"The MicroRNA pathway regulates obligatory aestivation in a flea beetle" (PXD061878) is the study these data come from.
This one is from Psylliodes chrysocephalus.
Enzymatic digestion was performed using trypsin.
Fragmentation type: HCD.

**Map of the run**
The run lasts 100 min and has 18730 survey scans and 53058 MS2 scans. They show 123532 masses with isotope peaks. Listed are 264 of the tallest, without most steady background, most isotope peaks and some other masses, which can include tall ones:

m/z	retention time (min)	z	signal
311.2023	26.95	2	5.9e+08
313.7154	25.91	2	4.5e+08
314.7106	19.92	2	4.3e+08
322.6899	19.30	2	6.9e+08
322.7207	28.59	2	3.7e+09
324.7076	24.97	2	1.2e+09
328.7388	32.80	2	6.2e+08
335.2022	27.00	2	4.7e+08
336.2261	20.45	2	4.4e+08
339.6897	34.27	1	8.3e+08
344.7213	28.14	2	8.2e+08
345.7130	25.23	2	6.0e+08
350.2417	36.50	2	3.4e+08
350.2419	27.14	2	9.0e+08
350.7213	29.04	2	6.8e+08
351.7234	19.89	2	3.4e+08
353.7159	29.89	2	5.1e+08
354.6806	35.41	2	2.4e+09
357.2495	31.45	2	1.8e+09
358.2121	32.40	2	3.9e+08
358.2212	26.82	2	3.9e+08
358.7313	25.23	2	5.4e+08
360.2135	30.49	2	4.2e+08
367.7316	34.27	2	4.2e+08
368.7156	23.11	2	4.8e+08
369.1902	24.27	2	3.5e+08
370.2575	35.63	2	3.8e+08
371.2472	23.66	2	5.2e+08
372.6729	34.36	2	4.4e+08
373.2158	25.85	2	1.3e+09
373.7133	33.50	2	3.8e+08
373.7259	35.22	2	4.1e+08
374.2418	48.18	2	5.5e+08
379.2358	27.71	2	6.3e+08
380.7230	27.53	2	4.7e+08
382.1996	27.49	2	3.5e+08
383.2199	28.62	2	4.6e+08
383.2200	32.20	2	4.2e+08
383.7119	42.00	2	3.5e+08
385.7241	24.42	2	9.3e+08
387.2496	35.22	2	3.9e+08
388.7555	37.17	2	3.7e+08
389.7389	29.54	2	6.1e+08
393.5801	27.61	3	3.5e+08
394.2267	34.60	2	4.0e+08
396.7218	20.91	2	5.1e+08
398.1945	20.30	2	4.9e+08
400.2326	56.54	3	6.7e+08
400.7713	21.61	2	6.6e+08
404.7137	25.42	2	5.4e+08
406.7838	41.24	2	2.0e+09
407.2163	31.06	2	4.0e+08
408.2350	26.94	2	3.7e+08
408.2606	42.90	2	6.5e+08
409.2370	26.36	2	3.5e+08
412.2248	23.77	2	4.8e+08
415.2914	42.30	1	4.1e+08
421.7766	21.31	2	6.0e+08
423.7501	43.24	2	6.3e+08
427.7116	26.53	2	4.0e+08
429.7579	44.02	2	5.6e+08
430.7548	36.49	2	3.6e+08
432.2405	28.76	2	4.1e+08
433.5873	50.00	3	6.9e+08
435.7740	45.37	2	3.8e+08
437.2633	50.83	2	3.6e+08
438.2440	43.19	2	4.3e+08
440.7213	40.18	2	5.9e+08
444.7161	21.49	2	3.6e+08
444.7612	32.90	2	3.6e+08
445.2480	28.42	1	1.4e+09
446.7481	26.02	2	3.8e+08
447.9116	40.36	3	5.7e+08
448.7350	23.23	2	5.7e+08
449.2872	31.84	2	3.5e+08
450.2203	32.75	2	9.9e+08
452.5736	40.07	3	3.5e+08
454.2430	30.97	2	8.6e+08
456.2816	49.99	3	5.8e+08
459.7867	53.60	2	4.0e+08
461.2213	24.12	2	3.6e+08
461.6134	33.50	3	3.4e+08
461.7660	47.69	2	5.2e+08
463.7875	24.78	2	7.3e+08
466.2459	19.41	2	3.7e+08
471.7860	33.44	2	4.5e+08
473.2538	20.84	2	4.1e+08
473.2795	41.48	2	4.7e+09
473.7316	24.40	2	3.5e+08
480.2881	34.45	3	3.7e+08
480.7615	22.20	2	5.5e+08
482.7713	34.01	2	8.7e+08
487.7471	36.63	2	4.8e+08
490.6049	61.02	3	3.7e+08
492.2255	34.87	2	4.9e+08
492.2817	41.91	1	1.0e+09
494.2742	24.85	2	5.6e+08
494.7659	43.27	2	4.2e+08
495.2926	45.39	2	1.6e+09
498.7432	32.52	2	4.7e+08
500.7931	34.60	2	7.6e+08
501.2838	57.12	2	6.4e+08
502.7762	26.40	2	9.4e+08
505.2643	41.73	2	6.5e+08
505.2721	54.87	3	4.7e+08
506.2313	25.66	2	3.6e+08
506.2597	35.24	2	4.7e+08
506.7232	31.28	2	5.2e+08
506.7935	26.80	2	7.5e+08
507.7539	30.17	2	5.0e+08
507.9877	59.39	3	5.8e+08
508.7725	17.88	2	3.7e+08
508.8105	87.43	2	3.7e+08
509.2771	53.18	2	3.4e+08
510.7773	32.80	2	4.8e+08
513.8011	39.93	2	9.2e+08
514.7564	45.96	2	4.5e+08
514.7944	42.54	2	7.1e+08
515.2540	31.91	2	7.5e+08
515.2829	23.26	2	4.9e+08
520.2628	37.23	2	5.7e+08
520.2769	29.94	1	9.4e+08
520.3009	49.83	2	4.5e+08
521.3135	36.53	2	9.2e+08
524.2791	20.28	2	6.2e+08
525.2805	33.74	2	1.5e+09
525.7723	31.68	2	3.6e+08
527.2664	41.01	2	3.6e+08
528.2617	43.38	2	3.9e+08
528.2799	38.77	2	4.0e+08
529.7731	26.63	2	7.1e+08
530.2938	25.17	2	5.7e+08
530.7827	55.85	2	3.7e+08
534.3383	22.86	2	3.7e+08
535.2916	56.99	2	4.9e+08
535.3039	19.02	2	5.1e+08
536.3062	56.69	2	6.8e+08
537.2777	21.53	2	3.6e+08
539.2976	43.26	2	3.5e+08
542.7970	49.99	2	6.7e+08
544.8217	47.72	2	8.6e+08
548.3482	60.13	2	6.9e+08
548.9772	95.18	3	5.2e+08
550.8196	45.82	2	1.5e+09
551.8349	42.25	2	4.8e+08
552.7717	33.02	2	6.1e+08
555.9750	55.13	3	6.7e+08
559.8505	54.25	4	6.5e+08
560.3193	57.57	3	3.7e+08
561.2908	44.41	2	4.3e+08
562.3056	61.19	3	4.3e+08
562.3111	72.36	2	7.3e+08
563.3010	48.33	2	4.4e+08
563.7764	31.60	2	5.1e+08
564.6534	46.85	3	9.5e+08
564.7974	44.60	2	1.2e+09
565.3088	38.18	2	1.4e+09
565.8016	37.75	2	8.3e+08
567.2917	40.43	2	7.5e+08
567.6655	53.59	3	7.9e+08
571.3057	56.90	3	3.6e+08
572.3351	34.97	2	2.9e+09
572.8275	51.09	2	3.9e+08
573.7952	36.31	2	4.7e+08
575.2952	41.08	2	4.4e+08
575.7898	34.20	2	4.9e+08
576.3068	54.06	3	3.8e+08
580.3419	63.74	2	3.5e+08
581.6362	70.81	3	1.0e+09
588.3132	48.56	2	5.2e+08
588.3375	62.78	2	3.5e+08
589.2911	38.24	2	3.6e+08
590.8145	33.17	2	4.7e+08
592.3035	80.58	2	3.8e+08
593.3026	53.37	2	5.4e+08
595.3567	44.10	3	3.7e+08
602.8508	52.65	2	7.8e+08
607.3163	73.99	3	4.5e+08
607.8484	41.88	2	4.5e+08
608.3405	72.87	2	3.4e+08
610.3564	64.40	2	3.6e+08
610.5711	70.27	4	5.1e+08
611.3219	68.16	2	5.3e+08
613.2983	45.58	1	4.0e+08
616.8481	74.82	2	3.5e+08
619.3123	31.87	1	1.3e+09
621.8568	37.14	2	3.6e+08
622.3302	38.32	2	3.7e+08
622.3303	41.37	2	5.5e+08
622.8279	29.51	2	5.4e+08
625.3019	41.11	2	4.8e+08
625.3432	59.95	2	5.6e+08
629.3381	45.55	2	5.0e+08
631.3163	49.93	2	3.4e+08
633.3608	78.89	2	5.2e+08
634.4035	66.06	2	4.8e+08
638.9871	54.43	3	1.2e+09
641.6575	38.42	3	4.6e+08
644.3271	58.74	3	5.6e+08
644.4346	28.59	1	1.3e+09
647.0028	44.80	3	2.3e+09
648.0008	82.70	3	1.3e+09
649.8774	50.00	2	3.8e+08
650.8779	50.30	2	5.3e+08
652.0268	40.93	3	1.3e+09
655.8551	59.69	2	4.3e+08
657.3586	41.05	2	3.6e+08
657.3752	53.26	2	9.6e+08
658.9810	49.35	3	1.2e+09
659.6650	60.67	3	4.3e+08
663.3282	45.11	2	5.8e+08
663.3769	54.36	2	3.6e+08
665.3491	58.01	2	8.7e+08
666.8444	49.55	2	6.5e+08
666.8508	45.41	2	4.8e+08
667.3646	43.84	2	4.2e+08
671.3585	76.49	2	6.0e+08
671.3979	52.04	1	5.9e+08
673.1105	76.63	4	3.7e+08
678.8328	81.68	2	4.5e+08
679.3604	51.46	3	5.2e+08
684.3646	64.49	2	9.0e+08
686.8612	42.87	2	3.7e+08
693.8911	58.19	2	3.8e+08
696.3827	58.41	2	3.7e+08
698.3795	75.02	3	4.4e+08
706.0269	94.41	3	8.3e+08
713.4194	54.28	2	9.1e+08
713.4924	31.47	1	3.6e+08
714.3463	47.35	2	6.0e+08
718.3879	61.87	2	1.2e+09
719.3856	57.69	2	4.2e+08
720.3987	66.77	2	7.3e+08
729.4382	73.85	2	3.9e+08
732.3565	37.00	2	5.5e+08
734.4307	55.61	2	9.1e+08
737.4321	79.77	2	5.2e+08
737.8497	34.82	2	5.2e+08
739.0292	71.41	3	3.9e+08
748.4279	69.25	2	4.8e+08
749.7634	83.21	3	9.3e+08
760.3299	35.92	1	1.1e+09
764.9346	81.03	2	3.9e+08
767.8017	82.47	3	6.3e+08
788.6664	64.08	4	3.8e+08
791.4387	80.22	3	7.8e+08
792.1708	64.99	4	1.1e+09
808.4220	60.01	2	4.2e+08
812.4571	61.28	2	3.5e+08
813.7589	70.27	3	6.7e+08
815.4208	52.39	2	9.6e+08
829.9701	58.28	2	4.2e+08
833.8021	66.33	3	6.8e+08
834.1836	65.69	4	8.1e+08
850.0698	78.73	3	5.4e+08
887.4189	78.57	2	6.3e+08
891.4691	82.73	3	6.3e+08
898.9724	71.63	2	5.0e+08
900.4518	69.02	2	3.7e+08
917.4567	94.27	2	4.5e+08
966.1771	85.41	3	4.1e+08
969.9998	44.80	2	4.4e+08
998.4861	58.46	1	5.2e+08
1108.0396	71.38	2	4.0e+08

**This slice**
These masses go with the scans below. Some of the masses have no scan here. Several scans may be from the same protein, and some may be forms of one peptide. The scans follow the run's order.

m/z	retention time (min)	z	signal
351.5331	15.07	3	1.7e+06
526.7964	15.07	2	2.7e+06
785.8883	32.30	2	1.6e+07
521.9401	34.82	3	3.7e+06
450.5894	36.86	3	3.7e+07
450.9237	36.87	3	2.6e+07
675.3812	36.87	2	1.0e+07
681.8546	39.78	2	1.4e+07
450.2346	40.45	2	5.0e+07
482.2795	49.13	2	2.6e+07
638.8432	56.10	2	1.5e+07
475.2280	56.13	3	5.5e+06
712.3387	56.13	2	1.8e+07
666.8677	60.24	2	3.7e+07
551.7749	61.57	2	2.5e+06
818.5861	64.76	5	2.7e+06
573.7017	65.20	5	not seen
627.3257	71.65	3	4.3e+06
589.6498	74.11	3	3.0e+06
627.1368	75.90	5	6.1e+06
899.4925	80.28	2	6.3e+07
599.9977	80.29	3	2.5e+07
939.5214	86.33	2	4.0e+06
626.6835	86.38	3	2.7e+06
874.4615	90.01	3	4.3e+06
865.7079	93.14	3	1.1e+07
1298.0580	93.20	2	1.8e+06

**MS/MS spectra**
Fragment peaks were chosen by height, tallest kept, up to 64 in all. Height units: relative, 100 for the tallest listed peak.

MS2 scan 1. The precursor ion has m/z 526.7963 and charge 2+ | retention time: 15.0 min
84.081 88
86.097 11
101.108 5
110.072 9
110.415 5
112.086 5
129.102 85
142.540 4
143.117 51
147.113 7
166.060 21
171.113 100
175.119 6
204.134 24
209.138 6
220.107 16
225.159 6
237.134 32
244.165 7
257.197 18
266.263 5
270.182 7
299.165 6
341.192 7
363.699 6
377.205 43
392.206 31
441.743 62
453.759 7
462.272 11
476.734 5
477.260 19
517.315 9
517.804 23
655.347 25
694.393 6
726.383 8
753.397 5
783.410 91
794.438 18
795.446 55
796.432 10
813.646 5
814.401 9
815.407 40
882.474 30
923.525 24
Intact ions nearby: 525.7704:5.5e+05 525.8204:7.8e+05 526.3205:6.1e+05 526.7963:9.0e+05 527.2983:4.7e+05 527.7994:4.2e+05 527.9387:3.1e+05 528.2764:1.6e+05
Putative peptide: VAVGASNLHGK, probability 99%
Fragment ions:
  84.081 imm. K-NH3
  86.097 imm. L/I
  101.108 imm. K
  110.072 imm. H
  129.102 y1-H2O
  143.117 a2
  147.113 y1
  171.113 b2
  204.134 y2
  270.182 b3
  341.192 y3
  363.699 y7(2+)
  392.206 y8(2+)
  441.743 y9(2+)
  477.260 y10(2+)
  655.347 y6
  694.393 b8-H2O
  726.383 y7
  783.410 y8
  882.474 y9

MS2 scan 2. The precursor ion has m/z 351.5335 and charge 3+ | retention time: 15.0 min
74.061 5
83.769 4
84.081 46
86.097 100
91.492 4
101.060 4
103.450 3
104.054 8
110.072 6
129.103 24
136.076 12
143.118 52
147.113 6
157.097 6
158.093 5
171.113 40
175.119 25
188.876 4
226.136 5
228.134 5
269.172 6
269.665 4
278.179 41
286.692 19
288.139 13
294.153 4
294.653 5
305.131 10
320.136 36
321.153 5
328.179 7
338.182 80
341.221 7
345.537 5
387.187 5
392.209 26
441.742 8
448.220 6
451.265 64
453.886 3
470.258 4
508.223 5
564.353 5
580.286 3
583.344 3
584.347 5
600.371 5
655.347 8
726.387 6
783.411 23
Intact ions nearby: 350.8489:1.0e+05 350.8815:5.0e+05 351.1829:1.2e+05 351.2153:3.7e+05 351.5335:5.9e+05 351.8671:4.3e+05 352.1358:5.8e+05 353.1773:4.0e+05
Same neutral mass as scan 1, at another charge and at about the same time. Recurring here: scan 1's b2, y1, y6, y7, y8, y8(2+) and y9(2+).
Putative peptide: VAVGASNLHGK, probability 98%
Fragment ions:
  74.061 y1(2+)
  84.081 imm. K-NH3
  86.097 imm. L/I
  110.072 imm. H
  129.103 y1-H2O
  143.118 a2
  147.113 y1
  171.113 b2
  228.134 int. AVG
  328.179 y6(2+)
  392.209 y8(2+)
  441.742 y9(2+)
  655.347 y6
  726.387 y7
  783.411 y8

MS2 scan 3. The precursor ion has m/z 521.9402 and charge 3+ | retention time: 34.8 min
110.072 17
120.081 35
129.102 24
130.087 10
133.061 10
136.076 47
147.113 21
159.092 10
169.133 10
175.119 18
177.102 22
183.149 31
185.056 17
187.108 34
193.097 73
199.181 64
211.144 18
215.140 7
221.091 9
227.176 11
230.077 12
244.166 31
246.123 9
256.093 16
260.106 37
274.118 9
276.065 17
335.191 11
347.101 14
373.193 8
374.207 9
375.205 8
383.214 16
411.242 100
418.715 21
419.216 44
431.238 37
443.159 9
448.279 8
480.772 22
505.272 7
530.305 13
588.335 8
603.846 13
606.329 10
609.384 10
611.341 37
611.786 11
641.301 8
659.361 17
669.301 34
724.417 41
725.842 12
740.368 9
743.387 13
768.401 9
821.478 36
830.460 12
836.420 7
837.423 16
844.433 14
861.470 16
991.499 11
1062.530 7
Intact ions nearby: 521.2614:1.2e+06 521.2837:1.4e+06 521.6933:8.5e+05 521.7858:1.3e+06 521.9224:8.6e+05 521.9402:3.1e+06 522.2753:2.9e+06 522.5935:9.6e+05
Putative peptide: DNQFVVHDLIHAR, probability 99%
Fragment ions:
  110.072 imm. H
  120.081 imm. F
  175.119 y1
  230.077 b2
  375.205 int. QFV
  383.214 y3
  431.238 y7(2+)
  480.772 y8(2+)
  530.305 y9(2+)
  603.846 y10(2+)
  609.384 y5
  659.361 y11-NH3(2+)
  724.417 y6
  861.470 y7
Likely interfering peptide: IIDC(cam)AFTHTFNPK (3+), giving y1 147.113, b2 227.176, y2 244.166, y5 606.329, y6 743.387, y7 844.433, y8 991.499

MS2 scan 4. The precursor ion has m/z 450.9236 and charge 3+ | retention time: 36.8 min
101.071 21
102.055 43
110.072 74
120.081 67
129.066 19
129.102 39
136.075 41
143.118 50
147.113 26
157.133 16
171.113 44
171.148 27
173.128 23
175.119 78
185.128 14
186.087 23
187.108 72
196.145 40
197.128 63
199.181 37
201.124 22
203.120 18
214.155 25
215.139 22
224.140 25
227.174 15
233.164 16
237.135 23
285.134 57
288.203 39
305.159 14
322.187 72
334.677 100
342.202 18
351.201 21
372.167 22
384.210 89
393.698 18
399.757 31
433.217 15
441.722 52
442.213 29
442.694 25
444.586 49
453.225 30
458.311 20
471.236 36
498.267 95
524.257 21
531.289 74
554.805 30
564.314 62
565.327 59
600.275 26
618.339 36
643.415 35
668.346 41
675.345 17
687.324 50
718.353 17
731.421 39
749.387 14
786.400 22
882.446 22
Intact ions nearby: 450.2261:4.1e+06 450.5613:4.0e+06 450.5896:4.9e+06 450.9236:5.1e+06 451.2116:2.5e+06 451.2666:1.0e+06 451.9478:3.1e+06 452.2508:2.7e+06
Putative peptide: QLILDVHNELR picked at isotope +1, probability 99%
Fragment ions:
  101.071 a1
  102.055 imm. E
  110.072 imm. H
  175.119 y1
  214.155 a2
  224.140 b2-H2O
  288.203 y2
  334.677 y5(2+)
  342.202 int. ILD
  384.210 y6(2+)
  441.722 y7(2+)
  444.586 p-H2O(3+)
  498.267 y8(2+)
  531.289 y4
  554.805 y9(2+)
  668.346 y5
  882.446 y7

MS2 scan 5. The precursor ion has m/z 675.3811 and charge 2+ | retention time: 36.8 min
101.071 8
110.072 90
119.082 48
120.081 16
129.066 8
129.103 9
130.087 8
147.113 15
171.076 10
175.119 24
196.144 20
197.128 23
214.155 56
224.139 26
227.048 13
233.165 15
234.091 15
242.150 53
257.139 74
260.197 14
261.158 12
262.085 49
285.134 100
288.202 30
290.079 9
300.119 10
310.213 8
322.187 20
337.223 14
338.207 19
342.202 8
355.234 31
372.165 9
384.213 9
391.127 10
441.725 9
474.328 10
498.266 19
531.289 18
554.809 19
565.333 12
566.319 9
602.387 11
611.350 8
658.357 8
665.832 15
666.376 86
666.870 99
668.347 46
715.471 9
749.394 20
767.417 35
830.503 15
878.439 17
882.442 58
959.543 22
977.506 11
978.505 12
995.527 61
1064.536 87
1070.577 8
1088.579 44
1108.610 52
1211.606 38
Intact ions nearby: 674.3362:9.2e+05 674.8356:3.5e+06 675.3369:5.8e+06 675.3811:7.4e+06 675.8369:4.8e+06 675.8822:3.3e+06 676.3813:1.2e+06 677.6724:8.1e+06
Putative peptide: QLILDVHNELR, probability 99%
Fragment ions:
  101.071 a1
  110.072 imm. H
  175.119 y1
  214.155 a2
  224.139 b2-H2O
  242.150 b2
  288.202 y2
  337.223 b3-H2O
  338.207 b3-NH3
  342.202 int. ILD
  355.234 b3
  384.213 y6(2+)
  441.725 y7(2+)
  498.266 y8(2+)
  531.289 y4
  554.809 y9(2+)
  565.333 b5-H2O
  566.319 b5-NH3
  611.350 y10(2+)
  666.376 p-H2O(2+)
  666.870 p-NH3(2+)
  668.347 y5
  767.417 y6
  882.442 y7
  978.505 y8-NH3
  995.527 y8
  1108.610 y9
Likely interfering peptide: HFSVEGQLEFR (2+), giving b2 285.134, y2 322.187, b3 372.165, y6 749.394, y7 878.439, y8 977.506, y9 1064.536, y10 1211.606

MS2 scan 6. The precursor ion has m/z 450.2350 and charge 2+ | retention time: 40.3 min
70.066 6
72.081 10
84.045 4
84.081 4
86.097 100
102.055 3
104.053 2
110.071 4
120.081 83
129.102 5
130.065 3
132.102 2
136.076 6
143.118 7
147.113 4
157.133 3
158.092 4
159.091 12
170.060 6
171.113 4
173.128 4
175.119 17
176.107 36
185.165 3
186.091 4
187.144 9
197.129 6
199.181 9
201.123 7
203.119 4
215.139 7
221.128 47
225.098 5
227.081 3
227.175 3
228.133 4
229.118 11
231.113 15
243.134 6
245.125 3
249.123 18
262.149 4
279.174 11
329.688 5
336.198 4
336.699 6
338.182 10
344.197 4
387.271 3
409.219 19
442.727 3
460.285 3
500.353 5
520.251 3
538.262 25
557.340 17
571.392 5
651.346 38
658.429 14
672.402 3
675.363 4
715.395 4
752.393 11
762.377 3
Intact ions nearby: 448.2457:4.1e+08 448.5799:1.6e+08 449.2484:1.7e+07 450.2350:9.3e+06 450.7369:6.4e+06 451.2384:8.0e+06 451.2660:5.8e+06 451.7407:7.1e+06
Putative peptide: TFLESFR, probability 85%
Fragment ions:
  84.045 imm. E-H2O
  86.097 imm. L/I
  102.055 imm. E
  120.081 imm. F
  158.092 y1-NH3
  175.119 y1
  215.139 int. LE-CO
  221.128 a2
  231.113 b2-H2O
  243.134 int. LE
  249.123 b2
  344.197 b3-H2O
  409.219 y3
  520.251 y4-H2O
  538.262 y4
  651.346 y5

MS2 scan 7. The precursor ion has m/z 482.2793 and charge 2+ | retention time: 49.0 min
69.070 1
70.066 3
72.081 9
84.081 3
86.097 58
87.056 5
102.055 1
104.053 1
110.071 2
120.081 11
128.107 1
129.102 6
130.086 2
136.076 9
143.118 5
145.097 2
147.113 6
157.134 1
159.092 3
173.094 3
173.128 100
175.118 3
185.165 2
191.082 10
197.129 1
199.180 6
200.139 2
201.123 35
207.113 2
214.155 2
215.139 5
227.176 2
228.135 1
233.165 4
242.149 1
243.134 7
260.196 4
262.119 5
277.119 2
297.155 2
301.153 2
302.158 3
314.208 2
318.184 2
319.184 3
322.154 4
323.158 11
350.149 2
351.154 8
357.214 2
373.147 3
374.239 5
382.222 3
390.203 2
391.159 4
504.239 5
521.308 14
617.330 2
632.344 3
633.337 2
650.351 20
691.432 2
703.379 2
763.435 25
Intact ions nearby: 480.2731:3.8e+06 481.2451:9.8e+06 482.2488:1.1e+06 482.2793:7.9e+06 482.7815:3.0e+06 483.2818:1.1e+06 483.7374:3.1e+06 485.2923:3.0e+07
Putative peptide: SLIEFNLK, probability 99%
Fragment ions:
  84.081 imm. K-NH3
  86.097 imm. L/I
  87.056 imm. N
  102.055 imm. E
  120.081 imm. F
  129.102 y1-H2O
  130.086 y1-NH3
  147.113 y1
  173.128 a2
  199.180 int. LI-CO
  200.139 int. NL-CO
  201.123 b2
  215.139 int. IE-CO
  227.176 int. LI
  228.135 int. NL
  243.134 int. IE
  260.196 y2
  262.119 int. FN
  277.119 int. EF
  314.208 b3
  357.214 y3-NH3
  374.239 y3
  382.222 y6(2+)
  390.203 int. IEF
  391.159 int. EFN
  521.308 y4
  632.344 y5-H2O
  650.351 y5
  763.435 y6

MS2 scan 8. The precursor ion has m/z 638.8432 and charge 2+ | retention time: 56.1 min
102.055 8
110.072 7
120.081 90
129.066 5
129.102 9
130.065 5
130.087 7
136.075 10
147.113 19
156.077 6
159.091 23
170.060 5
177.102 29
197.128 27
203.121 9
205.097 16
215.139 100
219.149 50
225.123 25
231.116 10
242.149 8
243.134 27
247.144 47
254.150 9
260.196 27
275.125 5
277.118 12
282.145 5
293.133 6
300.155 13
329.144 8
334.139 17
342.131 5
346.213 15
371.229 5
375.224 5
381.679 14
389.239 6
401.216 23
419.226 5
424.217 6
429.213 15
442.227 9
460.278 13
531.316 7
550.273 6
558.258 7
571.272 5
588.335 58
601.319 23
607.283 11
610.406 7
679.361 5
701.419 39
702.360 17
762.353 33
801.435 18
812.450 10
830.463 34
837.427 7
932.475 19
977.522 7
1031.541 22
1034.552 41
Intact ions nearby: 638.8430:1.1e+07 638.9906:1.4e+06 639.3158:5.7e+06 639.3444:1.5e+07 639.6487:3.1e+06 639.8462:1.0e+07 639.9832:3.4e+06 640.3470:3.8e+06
Putative peptide: ELGFELGAAEIK, probability 99%
Fragment ions:
  102.055 a1
  120.081 imm. F
  129.066 int. GA
  129.102 y1-H2O
  130.087 y1-NH3
  147.113 y1
  177.102 int. GF-CO
  205.097 int. GF
  215.139 a2
  225.123 b2-H2O
  242.149 int. LGA
  243.134 b2
  260.196 y2
  277.118 int. FE
  282.145 b3-H2O
  300.155 b3
  329.144 int. GAAE
  334.139 int. GFE
  371.229 y3-H2O
  389.239 y3
  429.213 b4-H2O
  460.278 y4
  531.316 y5
  558.258 b5-H2O
  588.335 y6
  701.419 y7
  812.450 y8-H2O
  830.463 y8
  977.522 y9
  1034.552 y10

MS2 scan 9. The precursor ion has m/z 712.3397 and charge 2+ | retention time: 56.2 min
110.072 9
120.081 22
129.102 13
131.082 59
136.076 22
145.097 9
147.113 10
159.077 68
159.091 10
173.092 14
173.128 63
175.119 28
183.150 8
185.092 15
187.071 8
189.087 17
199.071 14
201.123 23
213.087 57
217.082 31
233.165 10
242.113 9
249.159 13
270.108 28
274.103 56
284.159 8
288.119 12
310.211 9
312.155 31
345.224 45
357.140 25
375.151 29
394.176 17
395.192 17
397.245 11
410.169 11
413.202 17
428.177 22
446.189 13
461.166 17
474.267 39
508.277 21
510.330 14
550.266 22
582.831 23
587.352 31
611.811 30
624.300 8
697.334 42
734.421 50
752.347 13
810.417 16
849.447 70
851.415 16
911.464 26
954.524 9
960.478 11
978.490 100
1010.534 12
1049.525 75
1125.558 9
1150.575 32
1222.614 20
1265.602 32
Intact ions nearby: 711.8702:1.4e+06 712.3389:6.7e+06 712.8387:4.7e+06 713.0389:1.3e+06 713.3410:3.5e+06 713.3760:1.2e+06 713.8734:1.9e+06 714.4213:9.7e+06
Putative peptide: SADTAEDFIEGLR, probability 99%
Fragment ions:
  120.081 imm. F
  131.082 a2
  145.097 int. TA-CO
  159.077 b2
  173.092 int. TA
  175.119 y1
  187.071 int. AD
  189.087 int. DT-CO
  199.071 int. DT-H2O
  217.082 int. DT
  270.108 int. ADT-H2O
  274.103 b3
  288.119 int. ADT
  345.224 y3
  357.140 b4-H2O
  375.151 b4
  428.177 b5-H2O
  446.189 b5
  474.267 y4
  587.352 y5
  624.300 y11-H2O(2+)
  734.421 y6
  849.447 y7
  960.478 y8-H2O
  978.490 y8
  1049.525 y9
  1150.575 y10
  1265.602 y11
Likely interfering peptide: TVPDVTIFGVC(cam)SK (2+), giving y1 147.113, b2 201.123, y3 394.176, b4 413.202, y5 550.266, y6 697.334, y7 810.417, y8 911.464, y9 1010.534, y10 1125.558, y11 1222.614

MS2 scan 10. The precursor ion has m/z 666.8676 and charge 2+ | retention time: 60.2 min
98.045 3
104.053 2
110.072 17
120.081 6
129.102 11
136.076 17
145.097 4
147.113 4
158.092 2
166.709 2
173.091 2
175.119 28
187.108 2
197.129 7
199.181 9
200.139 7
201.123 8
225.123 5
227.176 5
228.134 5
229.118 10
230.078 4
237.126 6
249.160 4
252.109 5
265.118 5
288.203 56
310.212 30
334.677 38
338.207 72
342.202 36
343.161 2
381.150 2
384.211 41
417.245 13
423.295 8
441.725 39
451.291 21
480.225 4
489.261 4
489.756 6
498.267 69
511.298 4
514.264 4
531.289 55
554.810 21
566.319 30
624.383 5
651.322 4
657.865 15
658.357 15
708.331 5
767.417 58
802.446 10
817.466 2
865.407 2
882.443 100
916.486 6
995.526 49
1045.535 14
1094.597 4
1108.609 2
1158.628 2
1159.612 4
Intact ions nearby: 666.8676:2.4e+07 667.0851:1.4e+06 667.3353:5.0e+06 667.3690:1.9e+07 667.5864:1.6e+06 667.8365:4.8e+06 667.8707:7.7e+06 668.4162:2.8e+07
Compared with scan 5, the neutral mass is about 17.03 Da lighter. Shared peaks include scan 5's y6, y6(2+), y7, y7(2+), y8, y8(2+), y9 and y9(2+). Moved by the same mass: that scan's b2 to 225.123, b3 to 338.207.
Putative peptide: (pyro)-QLILDVHNELR, probability 99%
Fragment ions:
  110.072 imm. H
  158.092 y1-NH3
  175.119 y1
  197.129 a2
  199.181 int. LI-CO
  201.123 int. LD-CO
  225.123 b2
  227.176 int. LI
  229.118 int. LD
  252.109 int. HN
  288.203 y2
  310.212 a3
  334.677 y5(2+)
  338.207 b3
  342.202 int. ILD
  381.150 int. HNE
  384.211 y6(2+)
  417.245 y3
  423.295 a4
  441.725 y7(2+)
  451.291 b4
  489.261 y8-H2O(2+)
  489.756 y8-NH3(2+)
  498.267 y8(2+)
  514.264 y4-NH3
  531.289 y4
  554.810 y9(2+)
  566.319 b5
  651.322 y5-NH3
  657.865 p-H2O(2+)
  658.357 p-NH3(2+)
  767.417 y6
  802.446 b7
  882.443 y7
  916.486 b8
  995.526 y8
  1045.535 b9
  1108.609 y9

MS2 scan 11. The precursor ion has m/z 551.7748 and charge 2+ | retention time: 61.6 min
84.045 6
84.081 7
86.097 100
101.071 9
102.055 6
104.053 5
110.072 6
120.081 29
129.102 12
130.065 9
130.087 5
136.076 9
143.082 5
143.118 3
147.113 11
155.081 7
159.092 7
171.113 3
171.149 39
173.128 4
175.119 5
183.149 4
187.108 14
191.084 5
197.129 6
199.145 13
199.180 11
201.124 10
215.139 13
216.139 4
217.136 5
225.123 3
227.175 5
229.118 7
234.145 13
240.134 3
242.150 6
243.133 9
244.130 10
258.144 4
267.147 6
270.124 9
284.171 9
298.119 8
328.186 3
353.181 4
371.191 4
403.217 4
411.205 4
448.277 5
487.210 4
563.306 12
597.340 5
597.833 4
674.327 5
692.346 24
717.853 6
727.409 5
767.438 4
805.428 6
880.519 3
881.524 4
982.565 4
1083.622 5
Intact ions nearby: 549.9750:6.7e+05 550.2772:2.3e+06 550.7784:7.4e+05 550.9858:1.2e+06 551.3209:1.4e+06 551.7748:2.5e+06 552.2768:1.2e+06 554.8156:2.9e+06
Putative peptide: (pyro)-QWIEDTISK, probability 99%
Fragment ions:
  84.045 a1
  84.081 imm. K-NH3
  86.097 imm. L/I
  101.071 imm. Q
  102.055 imm. E
  129.102 y1-H2O
  130.087 y1-NH3
  147.113 y1
  159.092 imm. W
  234.145 y2
  270.124 a2
  298.119 b2
  403.217 y7(2+)
  411.205 b3
  448.277 y4
  563.306 y5
  692.346 y6
  805.428 y7

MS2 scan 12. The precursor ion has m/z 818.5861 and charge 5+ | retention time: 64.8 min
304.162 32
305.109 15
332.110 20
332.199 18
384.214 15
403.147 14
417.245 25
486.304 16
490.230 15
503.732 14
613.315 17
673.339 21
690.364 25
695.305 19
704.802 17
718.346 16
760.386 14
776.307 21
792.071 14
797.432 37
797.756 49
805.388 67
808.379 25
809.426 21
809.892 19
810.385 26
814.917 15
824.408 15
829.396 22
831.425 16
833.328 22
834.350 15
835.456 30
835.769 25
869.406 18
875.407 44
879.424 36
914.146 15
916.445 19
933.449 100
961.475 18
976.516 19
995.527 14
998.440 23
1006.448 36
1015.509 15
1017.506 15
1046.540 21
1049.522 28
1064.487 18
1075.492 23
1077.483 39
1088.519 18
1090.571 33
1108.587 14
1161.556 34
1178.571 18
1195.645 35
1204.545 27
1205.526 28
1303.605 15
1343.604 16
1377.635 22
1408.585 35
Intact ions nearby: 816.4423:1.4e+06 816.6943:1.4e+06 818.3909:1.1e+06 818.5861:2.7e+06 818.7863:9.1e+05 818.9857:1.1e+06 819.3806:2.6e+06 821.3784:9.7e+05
Putative peptide: unassigned

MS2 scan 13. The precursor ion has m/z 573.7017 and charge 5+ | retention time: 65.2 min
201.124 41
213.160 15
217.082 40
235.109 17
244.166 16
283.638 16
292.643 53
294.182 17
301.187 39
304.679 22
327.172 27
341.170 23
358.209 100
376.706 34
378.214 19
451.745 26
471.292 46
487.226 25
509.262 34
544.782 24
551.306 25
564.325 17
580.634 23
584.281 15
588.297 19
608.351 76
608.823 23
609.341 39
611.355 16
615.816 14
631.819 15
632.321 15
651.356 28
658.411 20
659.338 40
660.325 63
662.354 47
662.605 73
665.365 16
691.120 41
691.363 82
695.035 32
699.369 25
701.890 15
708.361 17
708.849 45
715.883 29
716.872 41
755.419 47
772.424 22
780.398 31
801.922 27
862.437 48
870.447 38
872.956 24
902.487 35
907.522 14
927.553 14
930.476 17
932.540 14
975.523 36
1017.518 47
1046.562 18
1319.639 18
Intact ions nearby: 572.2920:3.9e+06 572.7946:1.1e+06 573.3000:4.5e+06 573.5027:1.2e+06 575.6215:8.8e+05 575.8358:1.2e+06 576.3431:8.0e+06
Putative peptide: no confident match
Part of the spectrum fits: TDNRPPVLVMHGLLGSSADFFHIGPGK (5+), giving b2 217.082, y3 301.187, y4 358.209, y5 471.292, b4 487.226, b5 584.281, y6 608.351, y7 755.419, b7 780.398, y8 902.487, y9 1017.518, y13 1319.639

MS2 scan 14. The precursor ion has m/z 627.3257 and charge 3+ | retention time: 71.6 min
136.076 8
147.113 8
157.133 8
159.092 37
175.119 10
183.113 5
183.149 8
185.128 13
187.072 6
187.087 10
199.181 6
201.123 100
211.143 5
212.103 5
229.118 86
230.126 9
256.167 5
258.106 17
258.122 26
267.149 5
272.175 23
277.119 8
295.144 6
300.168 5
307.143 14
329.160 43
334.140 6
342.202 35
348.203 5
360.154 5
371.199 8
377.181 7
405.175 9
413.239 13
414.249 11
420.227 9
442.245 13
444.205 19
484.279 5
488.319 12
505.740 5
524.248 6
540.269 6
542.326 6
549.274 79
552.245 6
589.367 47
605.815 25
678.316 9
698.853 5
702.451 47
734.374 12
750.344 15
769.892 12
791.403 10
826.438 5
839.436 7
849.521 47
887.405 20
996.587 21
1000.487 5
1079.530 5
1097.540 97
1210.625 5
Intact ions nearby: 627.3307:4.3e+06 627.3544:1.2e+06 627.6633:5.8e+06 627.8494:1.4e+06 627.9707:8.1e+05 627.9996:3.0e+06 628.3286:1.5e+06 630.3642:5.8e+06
Putative peptide: DLLAAWIPIHSQDIC(cam)K, probability 90%
Fragment ions:
  147.113 y1
  157.133 int. LA-CO
  159.092 imm. W
  183.149 int. IP-CO
  185.128 int. LA
  201.123 a2
  211.143 int. IP
  229.118 b2
  256.167 int. LAA
  258.122 int. AW
  272.175 int. WI-CO
  300.168 int. WI
  307.143 y2
  329.160 int. AAW
  342.202 b3
  348.203 int. PIH
  413.239 b4
  420.227 y3
  442.245 int. LAAW
  444.205 y7(2+)
  484.279 b5
  540.269 y9-H2O(2+)
  549.274 y9(2+)
  605.815 y10(2+)
  678.316 int. PIHSQD
  698.853 y11(2+)
  734.374 y12(2+)
  750.344 y6
  769.892 y13(2+)
  826.438 y14(2+)
  887.405 y7
  1000.487 y8
  1079.530 y9-H2O
  1097.540 y9
  1210.625 y10

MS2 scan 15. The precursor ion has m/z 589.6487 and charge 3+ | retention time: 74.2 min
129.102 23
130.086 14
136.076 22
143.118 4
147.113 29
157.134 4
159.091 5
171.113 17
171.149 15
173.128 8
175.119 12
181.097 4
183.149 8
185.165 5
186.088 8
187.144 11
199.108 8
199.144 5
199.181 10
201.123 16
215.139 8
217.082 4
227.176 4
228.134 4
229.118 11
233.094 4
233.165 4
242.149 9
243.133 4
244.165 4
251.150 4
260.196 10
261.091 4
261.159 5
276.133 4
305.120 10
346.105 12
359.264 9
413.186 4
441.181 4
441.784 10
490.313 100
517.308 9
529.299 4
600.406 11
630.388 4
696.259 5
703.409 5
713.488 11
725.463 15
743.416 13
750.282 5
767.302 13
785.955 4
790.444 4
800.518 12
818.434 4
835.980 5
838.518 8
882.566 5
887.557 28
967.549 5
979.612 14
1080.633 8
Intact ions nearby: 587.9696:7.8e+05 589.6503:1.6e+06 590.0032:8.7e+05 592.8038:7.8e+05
Putative peptide: MENYSAALSSLQIVLK, probability 99%
Fragment ions:
  129.102 y1-H2O
  130.086 y1-NH3
  136.076 imm. Y
  147.113 y1
  233.094 a2
  260.196 y2
  261.091 b2
  359.264 y3
  600.406 y5
  696.259 b6
  713.488 y6
  750.282 b7-NH3
  767.302 b7
  800.518 y7
  887.557 y8

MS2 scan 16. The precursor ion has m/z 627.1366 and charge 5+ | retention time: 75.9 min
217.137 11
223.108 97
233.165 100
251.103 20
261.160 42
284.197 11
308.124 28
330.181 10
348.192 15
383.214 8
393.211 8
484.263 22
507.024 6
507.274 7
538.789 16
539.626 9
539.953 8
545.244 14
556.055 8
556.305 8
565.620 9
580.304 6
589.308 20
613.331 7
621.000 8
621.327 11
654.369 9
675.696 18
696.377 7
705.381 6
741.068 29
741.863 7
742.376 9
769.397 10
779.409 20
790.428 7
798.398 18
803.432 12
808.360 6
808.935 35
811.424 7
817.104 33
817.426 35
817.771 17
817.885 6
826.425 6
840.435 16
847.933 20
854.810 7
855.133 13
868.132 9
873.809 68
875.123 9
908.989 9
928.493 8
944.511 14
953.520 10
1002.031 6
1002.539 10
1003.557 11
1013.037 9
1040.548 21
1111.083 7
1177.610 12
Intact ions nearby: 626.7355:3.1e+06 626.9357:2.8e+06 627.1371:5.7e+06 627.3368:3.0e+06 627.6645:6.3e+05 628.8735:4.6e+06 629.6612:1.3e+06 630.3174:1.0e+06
Putative peptide: FLSYGLLDPVHASIPQTIHSIADAVTHAR picked at isotope +2, probability 99%
Fragment ions:
  223.108 int. SY-CO
  233.165 a2
  251.103 int. SY
  261.160 b2
  284.197 int. GLL
  308.124 int. SYG
  330.181 b3-H2O
  348.192 b3
  383.214 y3
  393.211 y11(3+)
  484.263 y4
  507.274 y14(3+)
  539.626 y15(3+)
  580.304 y11-H2O(2+)
  589.308 y11(2+)
  654.369 y6
  675.696 y19(3+)
  696.377 y13(2+)
  741.068 y21(3+)
  769.397 y7
  779.409 y22(3+)
  808.935 y15(2+)
  817.104 y23(3+)
  840.435 y8
  854.810 y24(3+)
  873.809 y25(3+)
  908.989 y17(2+)
  944.511 y18(2+)
  953.520 y9
  1013.037 y19(2+)
  1040.548 y10
  1111.083 y21(2+)
  1177.610 y11

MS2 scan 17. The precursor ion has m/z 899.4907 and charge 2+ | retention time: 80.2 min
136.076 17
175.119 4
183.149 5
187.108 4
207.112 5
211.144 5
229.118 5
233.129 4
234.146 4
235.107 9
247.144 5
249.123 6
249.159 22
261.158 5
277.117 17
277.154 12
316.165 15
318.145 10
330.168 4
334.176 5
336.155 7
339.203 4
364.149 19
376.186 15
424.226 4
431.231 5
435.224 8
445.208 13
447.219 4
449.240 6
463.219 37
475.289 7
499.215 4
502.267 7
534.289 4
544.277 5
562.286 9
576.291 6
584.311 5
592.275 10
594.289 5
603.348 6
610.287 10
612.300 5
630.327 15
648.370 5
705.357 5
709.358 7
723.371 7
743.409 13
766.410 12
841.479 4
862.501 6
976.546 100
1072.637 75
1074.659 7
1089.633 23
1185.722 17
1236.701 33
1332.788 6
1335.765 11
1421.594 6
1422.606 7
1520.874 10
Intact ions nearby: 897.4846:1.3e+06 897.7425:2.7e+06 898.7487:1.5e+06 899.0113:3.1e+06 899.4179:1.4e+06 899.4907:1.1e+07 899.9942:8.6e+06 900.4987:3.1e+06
Putative peptide: VSFEVFLPIYQQISK, probability 99%
Fragment ions:
  136.076 imm. Y
  183.149 int. LP-CO
  187.108 b2
  207.112 int. SF-CO
  211.144 int. LP
  229.118 int. EV
  234.146 y2
  235.107 int. SF
  247.144 int. VF
  249.123 int. FE-CO
  249.159 int. IY-CO
  261.158 int. FL
  277.117 int. FE
  277.154 int. IY
  316.165 b3-H2O
  334.176 b3
  364.149 int. SFE
  376.186 int. FEV
  435.224 a4
  445.208 b4-H2O
  463.219 b4
  475.289 y4
  502.267 int. PIYQ
  534.289 a5
  544.277 b5-H2O
  562.286 b5
  603.348 y5
  630.327 int. PIYQQ
  709.358 b6
  743.409 int. PIYQQI
  766.410 y6
  976.546 y8
  1089.633 y9
  1236.701 y10
  1335.765 y11

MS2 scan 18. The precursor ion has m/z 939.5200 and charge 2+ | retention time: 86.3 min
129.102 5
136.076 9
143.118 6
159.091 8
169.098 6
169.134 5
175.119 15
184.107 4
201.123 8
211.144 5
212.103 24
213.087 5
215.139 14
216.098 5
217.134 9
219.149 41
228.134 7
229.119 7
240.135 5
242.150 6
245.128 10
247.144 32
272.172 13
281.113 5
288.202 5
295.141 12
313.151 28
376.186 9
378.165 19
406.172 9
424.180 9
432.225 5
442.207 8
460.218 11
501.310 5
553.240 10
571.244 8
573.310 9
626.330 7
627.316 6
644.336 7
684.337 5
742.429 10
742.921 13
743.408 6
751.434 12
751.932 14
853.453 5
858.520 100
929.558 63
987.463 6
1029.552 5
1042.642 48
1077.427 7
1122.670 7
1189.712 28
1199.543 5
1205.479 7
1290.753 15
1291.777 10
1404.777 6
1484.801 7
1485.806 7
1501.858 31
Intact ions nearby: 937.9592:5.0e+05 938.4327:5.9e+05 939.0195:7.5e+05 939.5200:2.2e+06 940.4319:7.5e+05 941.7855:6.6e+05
Putative peptide: FVEPNTFLAPFLNVIR picked at isotope +1, probability 99%
Fragment ions:
  169.098 int. AP
  175.119 y1
  184.107 int. PN-CO
  201.123 int. VE-CO
  212.103 int. PN
  216.098 int. NT
  217.134 int. PF-CO
  219.149 a2
  228.134 int. LN
  229.119 int. VE
  245.128 int. PF
  247.144 b2
  288.202 y2
  295.141 int. PNT-H2O
  313.151 int. PNT
  376.186 b3
  460.218 int. PNTF
  501.310 y4
  644.336 int. PNTFLA
  742.429 y13-H2O(2+)
  742.921 y13-NH3(2+)
  751.434 y13(2+)
  751.932 y13(2+) M+1
  858.520 y7
  929.558 y8
  1042.642 y9
  1189.712 y10
  1290.753 y11
  1501.858 y13

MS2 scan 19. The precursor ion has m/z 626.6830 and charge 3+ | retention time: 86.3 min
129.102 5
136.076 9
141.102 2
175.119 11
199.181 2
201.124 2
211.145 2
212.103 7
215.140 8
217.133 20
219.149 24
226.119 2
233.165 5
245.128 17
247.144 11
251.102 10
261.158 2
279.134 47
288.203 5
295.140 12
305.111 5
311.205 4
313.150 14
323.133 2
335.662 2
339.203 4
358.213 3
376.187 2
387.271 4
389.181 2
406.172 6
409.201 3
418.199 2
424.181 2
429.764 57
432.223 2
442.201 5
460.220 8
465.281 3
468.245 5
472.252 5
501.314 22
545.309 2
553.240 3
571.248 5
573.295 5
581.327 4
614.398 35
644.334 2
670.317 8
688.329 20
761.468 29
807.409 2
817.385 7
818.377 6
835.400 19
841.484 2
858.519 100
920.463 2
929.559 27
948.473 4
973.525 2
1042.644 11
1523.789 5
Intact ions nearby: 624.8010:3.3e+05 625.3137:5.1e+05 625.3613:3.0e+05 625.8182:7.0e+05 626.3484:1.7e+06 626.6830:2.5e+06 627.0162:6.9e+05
Putative peptide: FVEPNTFLAPFLNVIR picked at isotope +1, probability 99%
Fragment ions:
  175.119 y1
  212.103 int. PN
  217.133 int. PF-CO
  219.149 a2
  233.165 int. FL-CO
  245.128 int. PF
  247.144 b2
  261.158 int. FL
  288.203 y2
  295.140 int. PNT-H2O
  313.150 int. PNT
  358.213 int. PFL
  376.187 b3
  387.271 y3
  429.764 y7(2+)
  460.220 int. PNTF
  465.281 y8(2+)
  472.252 int. PFLN
  501.314 y4
  614.398 y5
  670.317 b6-H2O
  688.329 b6
  761.468 y6
  817.385 b7-H2O
  818.377 b7-NH3
  835.400 b7
  841.484 y7-NH3
  858.519 y7
  929.559 y8
  948.473 b8
  1042.644 y9

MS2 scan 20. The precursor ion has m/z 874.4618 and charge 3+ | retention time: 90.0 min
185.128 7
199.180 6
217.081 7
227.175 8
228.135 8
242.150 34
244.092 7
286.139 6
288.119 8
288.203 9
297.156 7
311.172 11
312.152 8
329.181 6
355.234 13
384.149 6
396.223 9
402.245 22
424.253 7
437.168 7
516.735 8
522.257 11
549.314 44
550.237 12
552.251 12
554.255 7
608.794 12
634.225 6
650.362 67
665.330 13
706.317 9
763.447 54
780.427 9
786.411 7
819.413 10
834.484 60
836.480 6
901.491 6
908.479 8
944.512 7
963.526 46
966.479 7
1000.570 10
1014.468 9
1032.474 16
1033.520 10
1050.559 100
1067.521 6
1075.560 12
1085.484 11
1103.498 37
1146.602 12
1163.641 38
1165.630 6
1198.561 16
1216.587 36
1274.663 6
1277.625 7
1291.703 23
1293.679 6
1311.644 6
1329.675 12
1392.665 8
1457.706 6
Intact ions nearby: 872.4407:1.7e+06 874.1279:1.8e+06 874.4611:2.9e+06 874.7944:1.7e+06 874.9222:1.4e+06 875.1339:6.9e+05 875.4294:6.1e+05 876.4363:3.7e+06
Putative peptide: YTDGLGPNDVALLQLSEALTFNIR picked at isotope +1, probability 99%
Fragment ions:
  185.128 int. AL
  199.180 int. LL-CO
  217.081 int. TD
  227.175 int. LL
  228.135 int. NI
  242.150 int. LQ
  286.139 int. DGL
  288.119 int. SEA
  288.203 y2
  311.172 int. QLS-H2O
  329.181 int. QLS
  355.234 int. LLQ
  384.149 int. GPND
  402.245 y3
  437.168 b4
  549.314 y4
  650.362 y5
  763.447 y6
  834.484 y7
  963.526 y8
  1050.559 y9
  1085.484 b11-H2O
  1103.498 b11
  1163.641 y10
  1216.587 b12
  1274.663 y11-NH3
  1291.703 y11
  1329.675 b13

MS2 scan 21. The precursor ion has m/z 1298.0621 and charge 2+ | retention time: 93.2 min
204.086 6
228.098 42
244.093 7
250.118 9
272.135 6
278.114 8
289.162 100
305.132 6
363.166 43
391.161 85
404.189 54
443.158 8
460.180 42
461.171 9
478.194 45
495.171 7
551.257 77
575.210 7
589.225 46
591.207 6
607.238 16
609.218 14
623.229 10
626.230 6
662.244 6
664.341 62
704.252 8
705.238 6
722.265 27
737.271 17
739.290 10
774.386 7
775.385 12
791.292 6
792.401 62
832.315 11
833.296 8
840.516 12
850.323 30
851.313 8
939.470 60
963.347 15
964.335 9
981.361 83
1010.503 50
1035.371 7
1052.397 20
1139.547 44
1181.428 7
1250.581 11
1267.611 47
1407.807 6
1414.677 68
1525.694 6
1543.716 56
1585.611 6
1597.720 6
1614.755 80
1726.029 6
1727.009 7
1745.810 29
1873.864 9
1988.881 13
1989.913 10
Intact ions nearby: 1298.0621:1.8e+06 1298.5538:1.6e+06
Putative peptide: (ac)-ANYSEDQMAEFQEAFQLFDNR, probability 99%
Fragment ions:
  228.098 b2
  244.093 int. DQ
  250.118 int. NY-CO
  272.135 y2-NH3
  278.114 int. NY
  289.162 y2
  363.166 a3
  391.161 b3
  404.189 y3
  460.180 b4-H2O
  461.171 b4-NH3
  478.194 b4
  495.171 int. YSED
  551.257 y4
  589.225 b5-H2O
  607.238 b5
  664.341 y5
  704.252 b6-H2O
  705.238 b6-NH3
  722.265 b6
  774.386 y6-H2O
  792.401 y6
  832.315 b7-H2O
  833.296 b7-NH3
  850.323 b7
  939.470 y7
  963.347 b8-H2O
  964.335 b8-NH3
  981.361 b8
  1010.503 y8
  1035.371 b9-NH3
  1052.397 b9
  1139.547 y9
  1250.581 y10-NH3
  1267.611 y10
  1414.677 y11
  1525.694 y12-H2O
  1543.716 y12
  1585.611 b13
  1597.720 y13-NH3
  1614.755 y13
  1745.810 y14
  1873.864 y15
  1988.881 y16

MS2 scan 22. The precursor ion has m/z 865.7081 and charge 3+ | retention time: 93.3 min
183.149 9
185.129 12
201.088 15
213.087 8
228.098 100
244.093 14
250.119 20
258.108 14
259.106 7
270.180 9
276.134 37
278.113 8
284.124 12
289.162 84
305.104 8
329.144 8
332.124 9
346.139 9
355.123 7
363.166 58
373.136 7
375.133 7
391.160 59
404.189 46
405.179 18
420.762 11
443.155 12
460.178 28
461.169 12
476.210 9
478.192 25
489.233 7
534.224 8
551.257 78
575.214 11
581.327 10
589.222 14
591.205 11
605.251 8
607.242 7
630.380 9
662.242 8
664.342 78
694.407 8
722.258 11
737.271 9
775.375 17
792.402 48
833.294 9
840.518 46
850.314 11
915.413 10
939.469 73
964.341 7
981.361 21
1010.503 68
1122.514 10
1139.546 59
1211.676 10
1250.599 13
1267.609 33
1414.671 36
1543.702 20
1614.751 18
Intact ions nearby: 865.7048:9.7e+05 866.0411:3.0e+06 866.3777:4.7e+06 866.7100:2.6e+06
The same neutral mass as scan 21, in a different charge state and at about the same time. Recurring here: that scan's y6, y7, y8, y9, y10, y11, y12 and y13.
Putative peptide: (ac)-ANYSEDQMAEFQEAFQLFDNR, probability 99%
Fragment ions:
  201.088 int. AE
  228.098 b2
  244.093 int. DQ
  250.119 int. NY-CO
  258.108 int. QE
  276.134 y4(2+)
  278.113 int. NY
  289.162 y2
  329.144 int. QEA
  332.124 int. MAE
  355.123 int. EDQ-H2O
  363.166 a3
  373.136 int. EDQ
  375.133 int. DQM
  391.160 b3
  404.189 y3
  405.179 int. EFQ
  460.178 b4-H2O
  461.169 b4-NH3
  476.210 int. AEFQ
  478.192 b4
  534.224 y4-NH3
  551.257 y4
  589.222 b5-H2O
  607.242 b5
  664.342 y5
  722.258 b6
  775.375 y6-NH3
  792.402 y6
  833.294 b7-NH3
  850.314 b7
  939.469 y7
  964.341 b8-NH3
  981.361 b8
  1010.503 y8
  1122.514 y9-NH3
  1139.546 y9
  1267.609 y10
  1414.671 y11
  1543.702 y12
  1614.751 y13

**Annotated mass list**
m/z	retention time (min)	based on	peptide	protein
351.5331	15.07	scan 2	VAVGASNLHGK	Peptidase S1 domain-containing protein (A0A9P0G350)
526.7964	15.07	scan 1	VAVGASNLHGK	Peptidase S1 domain-containing protein (A0A9P0G350)
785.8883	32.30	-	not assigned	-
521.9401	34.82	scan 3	DNQFVVHDLIHAR	Uncharacterized protein (A0A9P0DBA3)
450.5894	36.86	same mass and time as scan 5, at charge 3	QLILDVHNELR	SCP domain-containing protein (A0A9P0D3R2)
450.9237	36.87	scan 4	QLILDVHNELR picked at isotope +1	SCP domain-containing protein (A0A9P0D3R2)
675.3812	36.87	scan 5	QLILDVHNELR	SCP domain-containing protein (A0A9P0D3R2)
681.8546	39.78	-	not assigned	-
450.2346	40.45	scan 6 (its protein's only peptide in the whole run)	TFLESFR	SEC7 domain-containing protein (A0A9P0CM67) (rests on one peptide)
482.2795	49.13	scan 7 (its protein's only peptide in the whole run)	SLIEFNLK	beta-mannosidase (A0A9P0GCD8) (rests on one peptide)
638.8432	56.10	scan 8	ELGFELGAAEIK	Uncharacterized protein (A0A9P0DBA3)
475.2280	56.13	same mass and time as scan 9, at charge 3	SADTAEDFIEGLR	EF-hand domain-containing protein (A0A9P0DCN2)
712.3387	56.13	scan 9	SADTAEDFIEGLR	EF-hand domain-containing protein (A0A9P0DCN2)
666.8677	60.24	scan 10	(pyro)-QLILDVHNELR	SCP domain-containing protein (A0A9P0D3R2)
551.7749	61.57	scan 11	(pyro)-QWIEDTISK	Uncharacterized protein (A0A9P0DBA3)
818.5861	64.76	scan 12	not assigned	-
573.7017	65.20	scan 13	not assigned	-
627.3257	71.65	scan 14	DLLAAWIPIHSQDIC(cam)K	Uncharacterized protein (A0A9P0DBA3)
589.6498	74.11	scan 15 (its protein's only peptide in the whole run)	MENYSAALSSLQIVLK	peptidylprolyl isomerase (A0A9P0CYU1) (rests on one peptide)
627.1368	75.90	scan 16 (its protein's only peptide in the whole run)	FLSYGLLDPVHASIPQTIHSIADAVTHAR picked at isotope +2	SEC7 domain-containing protein (A0A9P0CM67) (rests on one peptide)
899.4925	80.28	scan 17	VSFEVFLPIYQQISK	EF-hand domain-containing protein (A0A9P0DCN2)
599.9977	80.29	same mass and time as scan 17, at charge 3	VSFEVFLPIYQQISK	EF-hand domain-containing protein (A0A9P0DCN2)
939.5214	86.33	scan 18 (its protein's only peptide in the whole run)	FVEPNTFLAPFLNVIR picked at isotope +1	SEC7 domain-containing protein (A0A9P0CM67) (rests on one peptide)
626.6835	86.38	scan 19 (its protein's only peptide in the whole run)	FVEPNTFLAPFLNVIR picked at isotope +1	SEC7 domain-containing protein (A0A9P0CM67) (rests on one peptide)
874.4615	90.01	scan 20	YTDGLGPNDVALLQLSEALTFNIR picked at isotope +1	Peptidase S1 domain-containing protein (A0A9P0G350)
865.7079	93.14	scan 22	(ac)-ANYSEDQMAEFQEAFQLFDNR	EF-hand domain-containing protein (A0A9P0DCN2)
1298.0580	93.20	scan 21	(ac)-ANYSEDQMAEFQEAFQLFDNR	EF-hand domain-containing protein (A0A9P0DCN2)

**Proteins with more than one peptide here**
- Scans 1, 2 and 20: 2 peptides of Peptidase S1 domain-containing protein (PSYICH_LOCUS2182, A0A9P0G350). These scans cover residues 83-93 and 109-132 of its 265 residues.
- Scans 3, 8, 11 and 14: 4 peptides of Uncharacterized protein (PSYICH_LOCUS15130, A0A9P0DBA3). These scans cover residues 1360-1371, 1605-1617, 1764-1779 and 1850-1858 of its 1861 residues.
- Scans 6, 16, 18 and 19: 3 peptides of SEC7 domain-containing protein (PSYICH_LOCUS6533, A0A9P0CM67). These scans cover residues 60-75, 94-122 and 685-691 of its 1621 residues.
- Scans 9, 17, 21 and 22: 3 peptides of EF-hand domain-containing protein (PSYICH_LOCUS14015, A0A9P0DCN2). These scans cover residues 2-22, 61-75 and 78-90 of its 147 residues.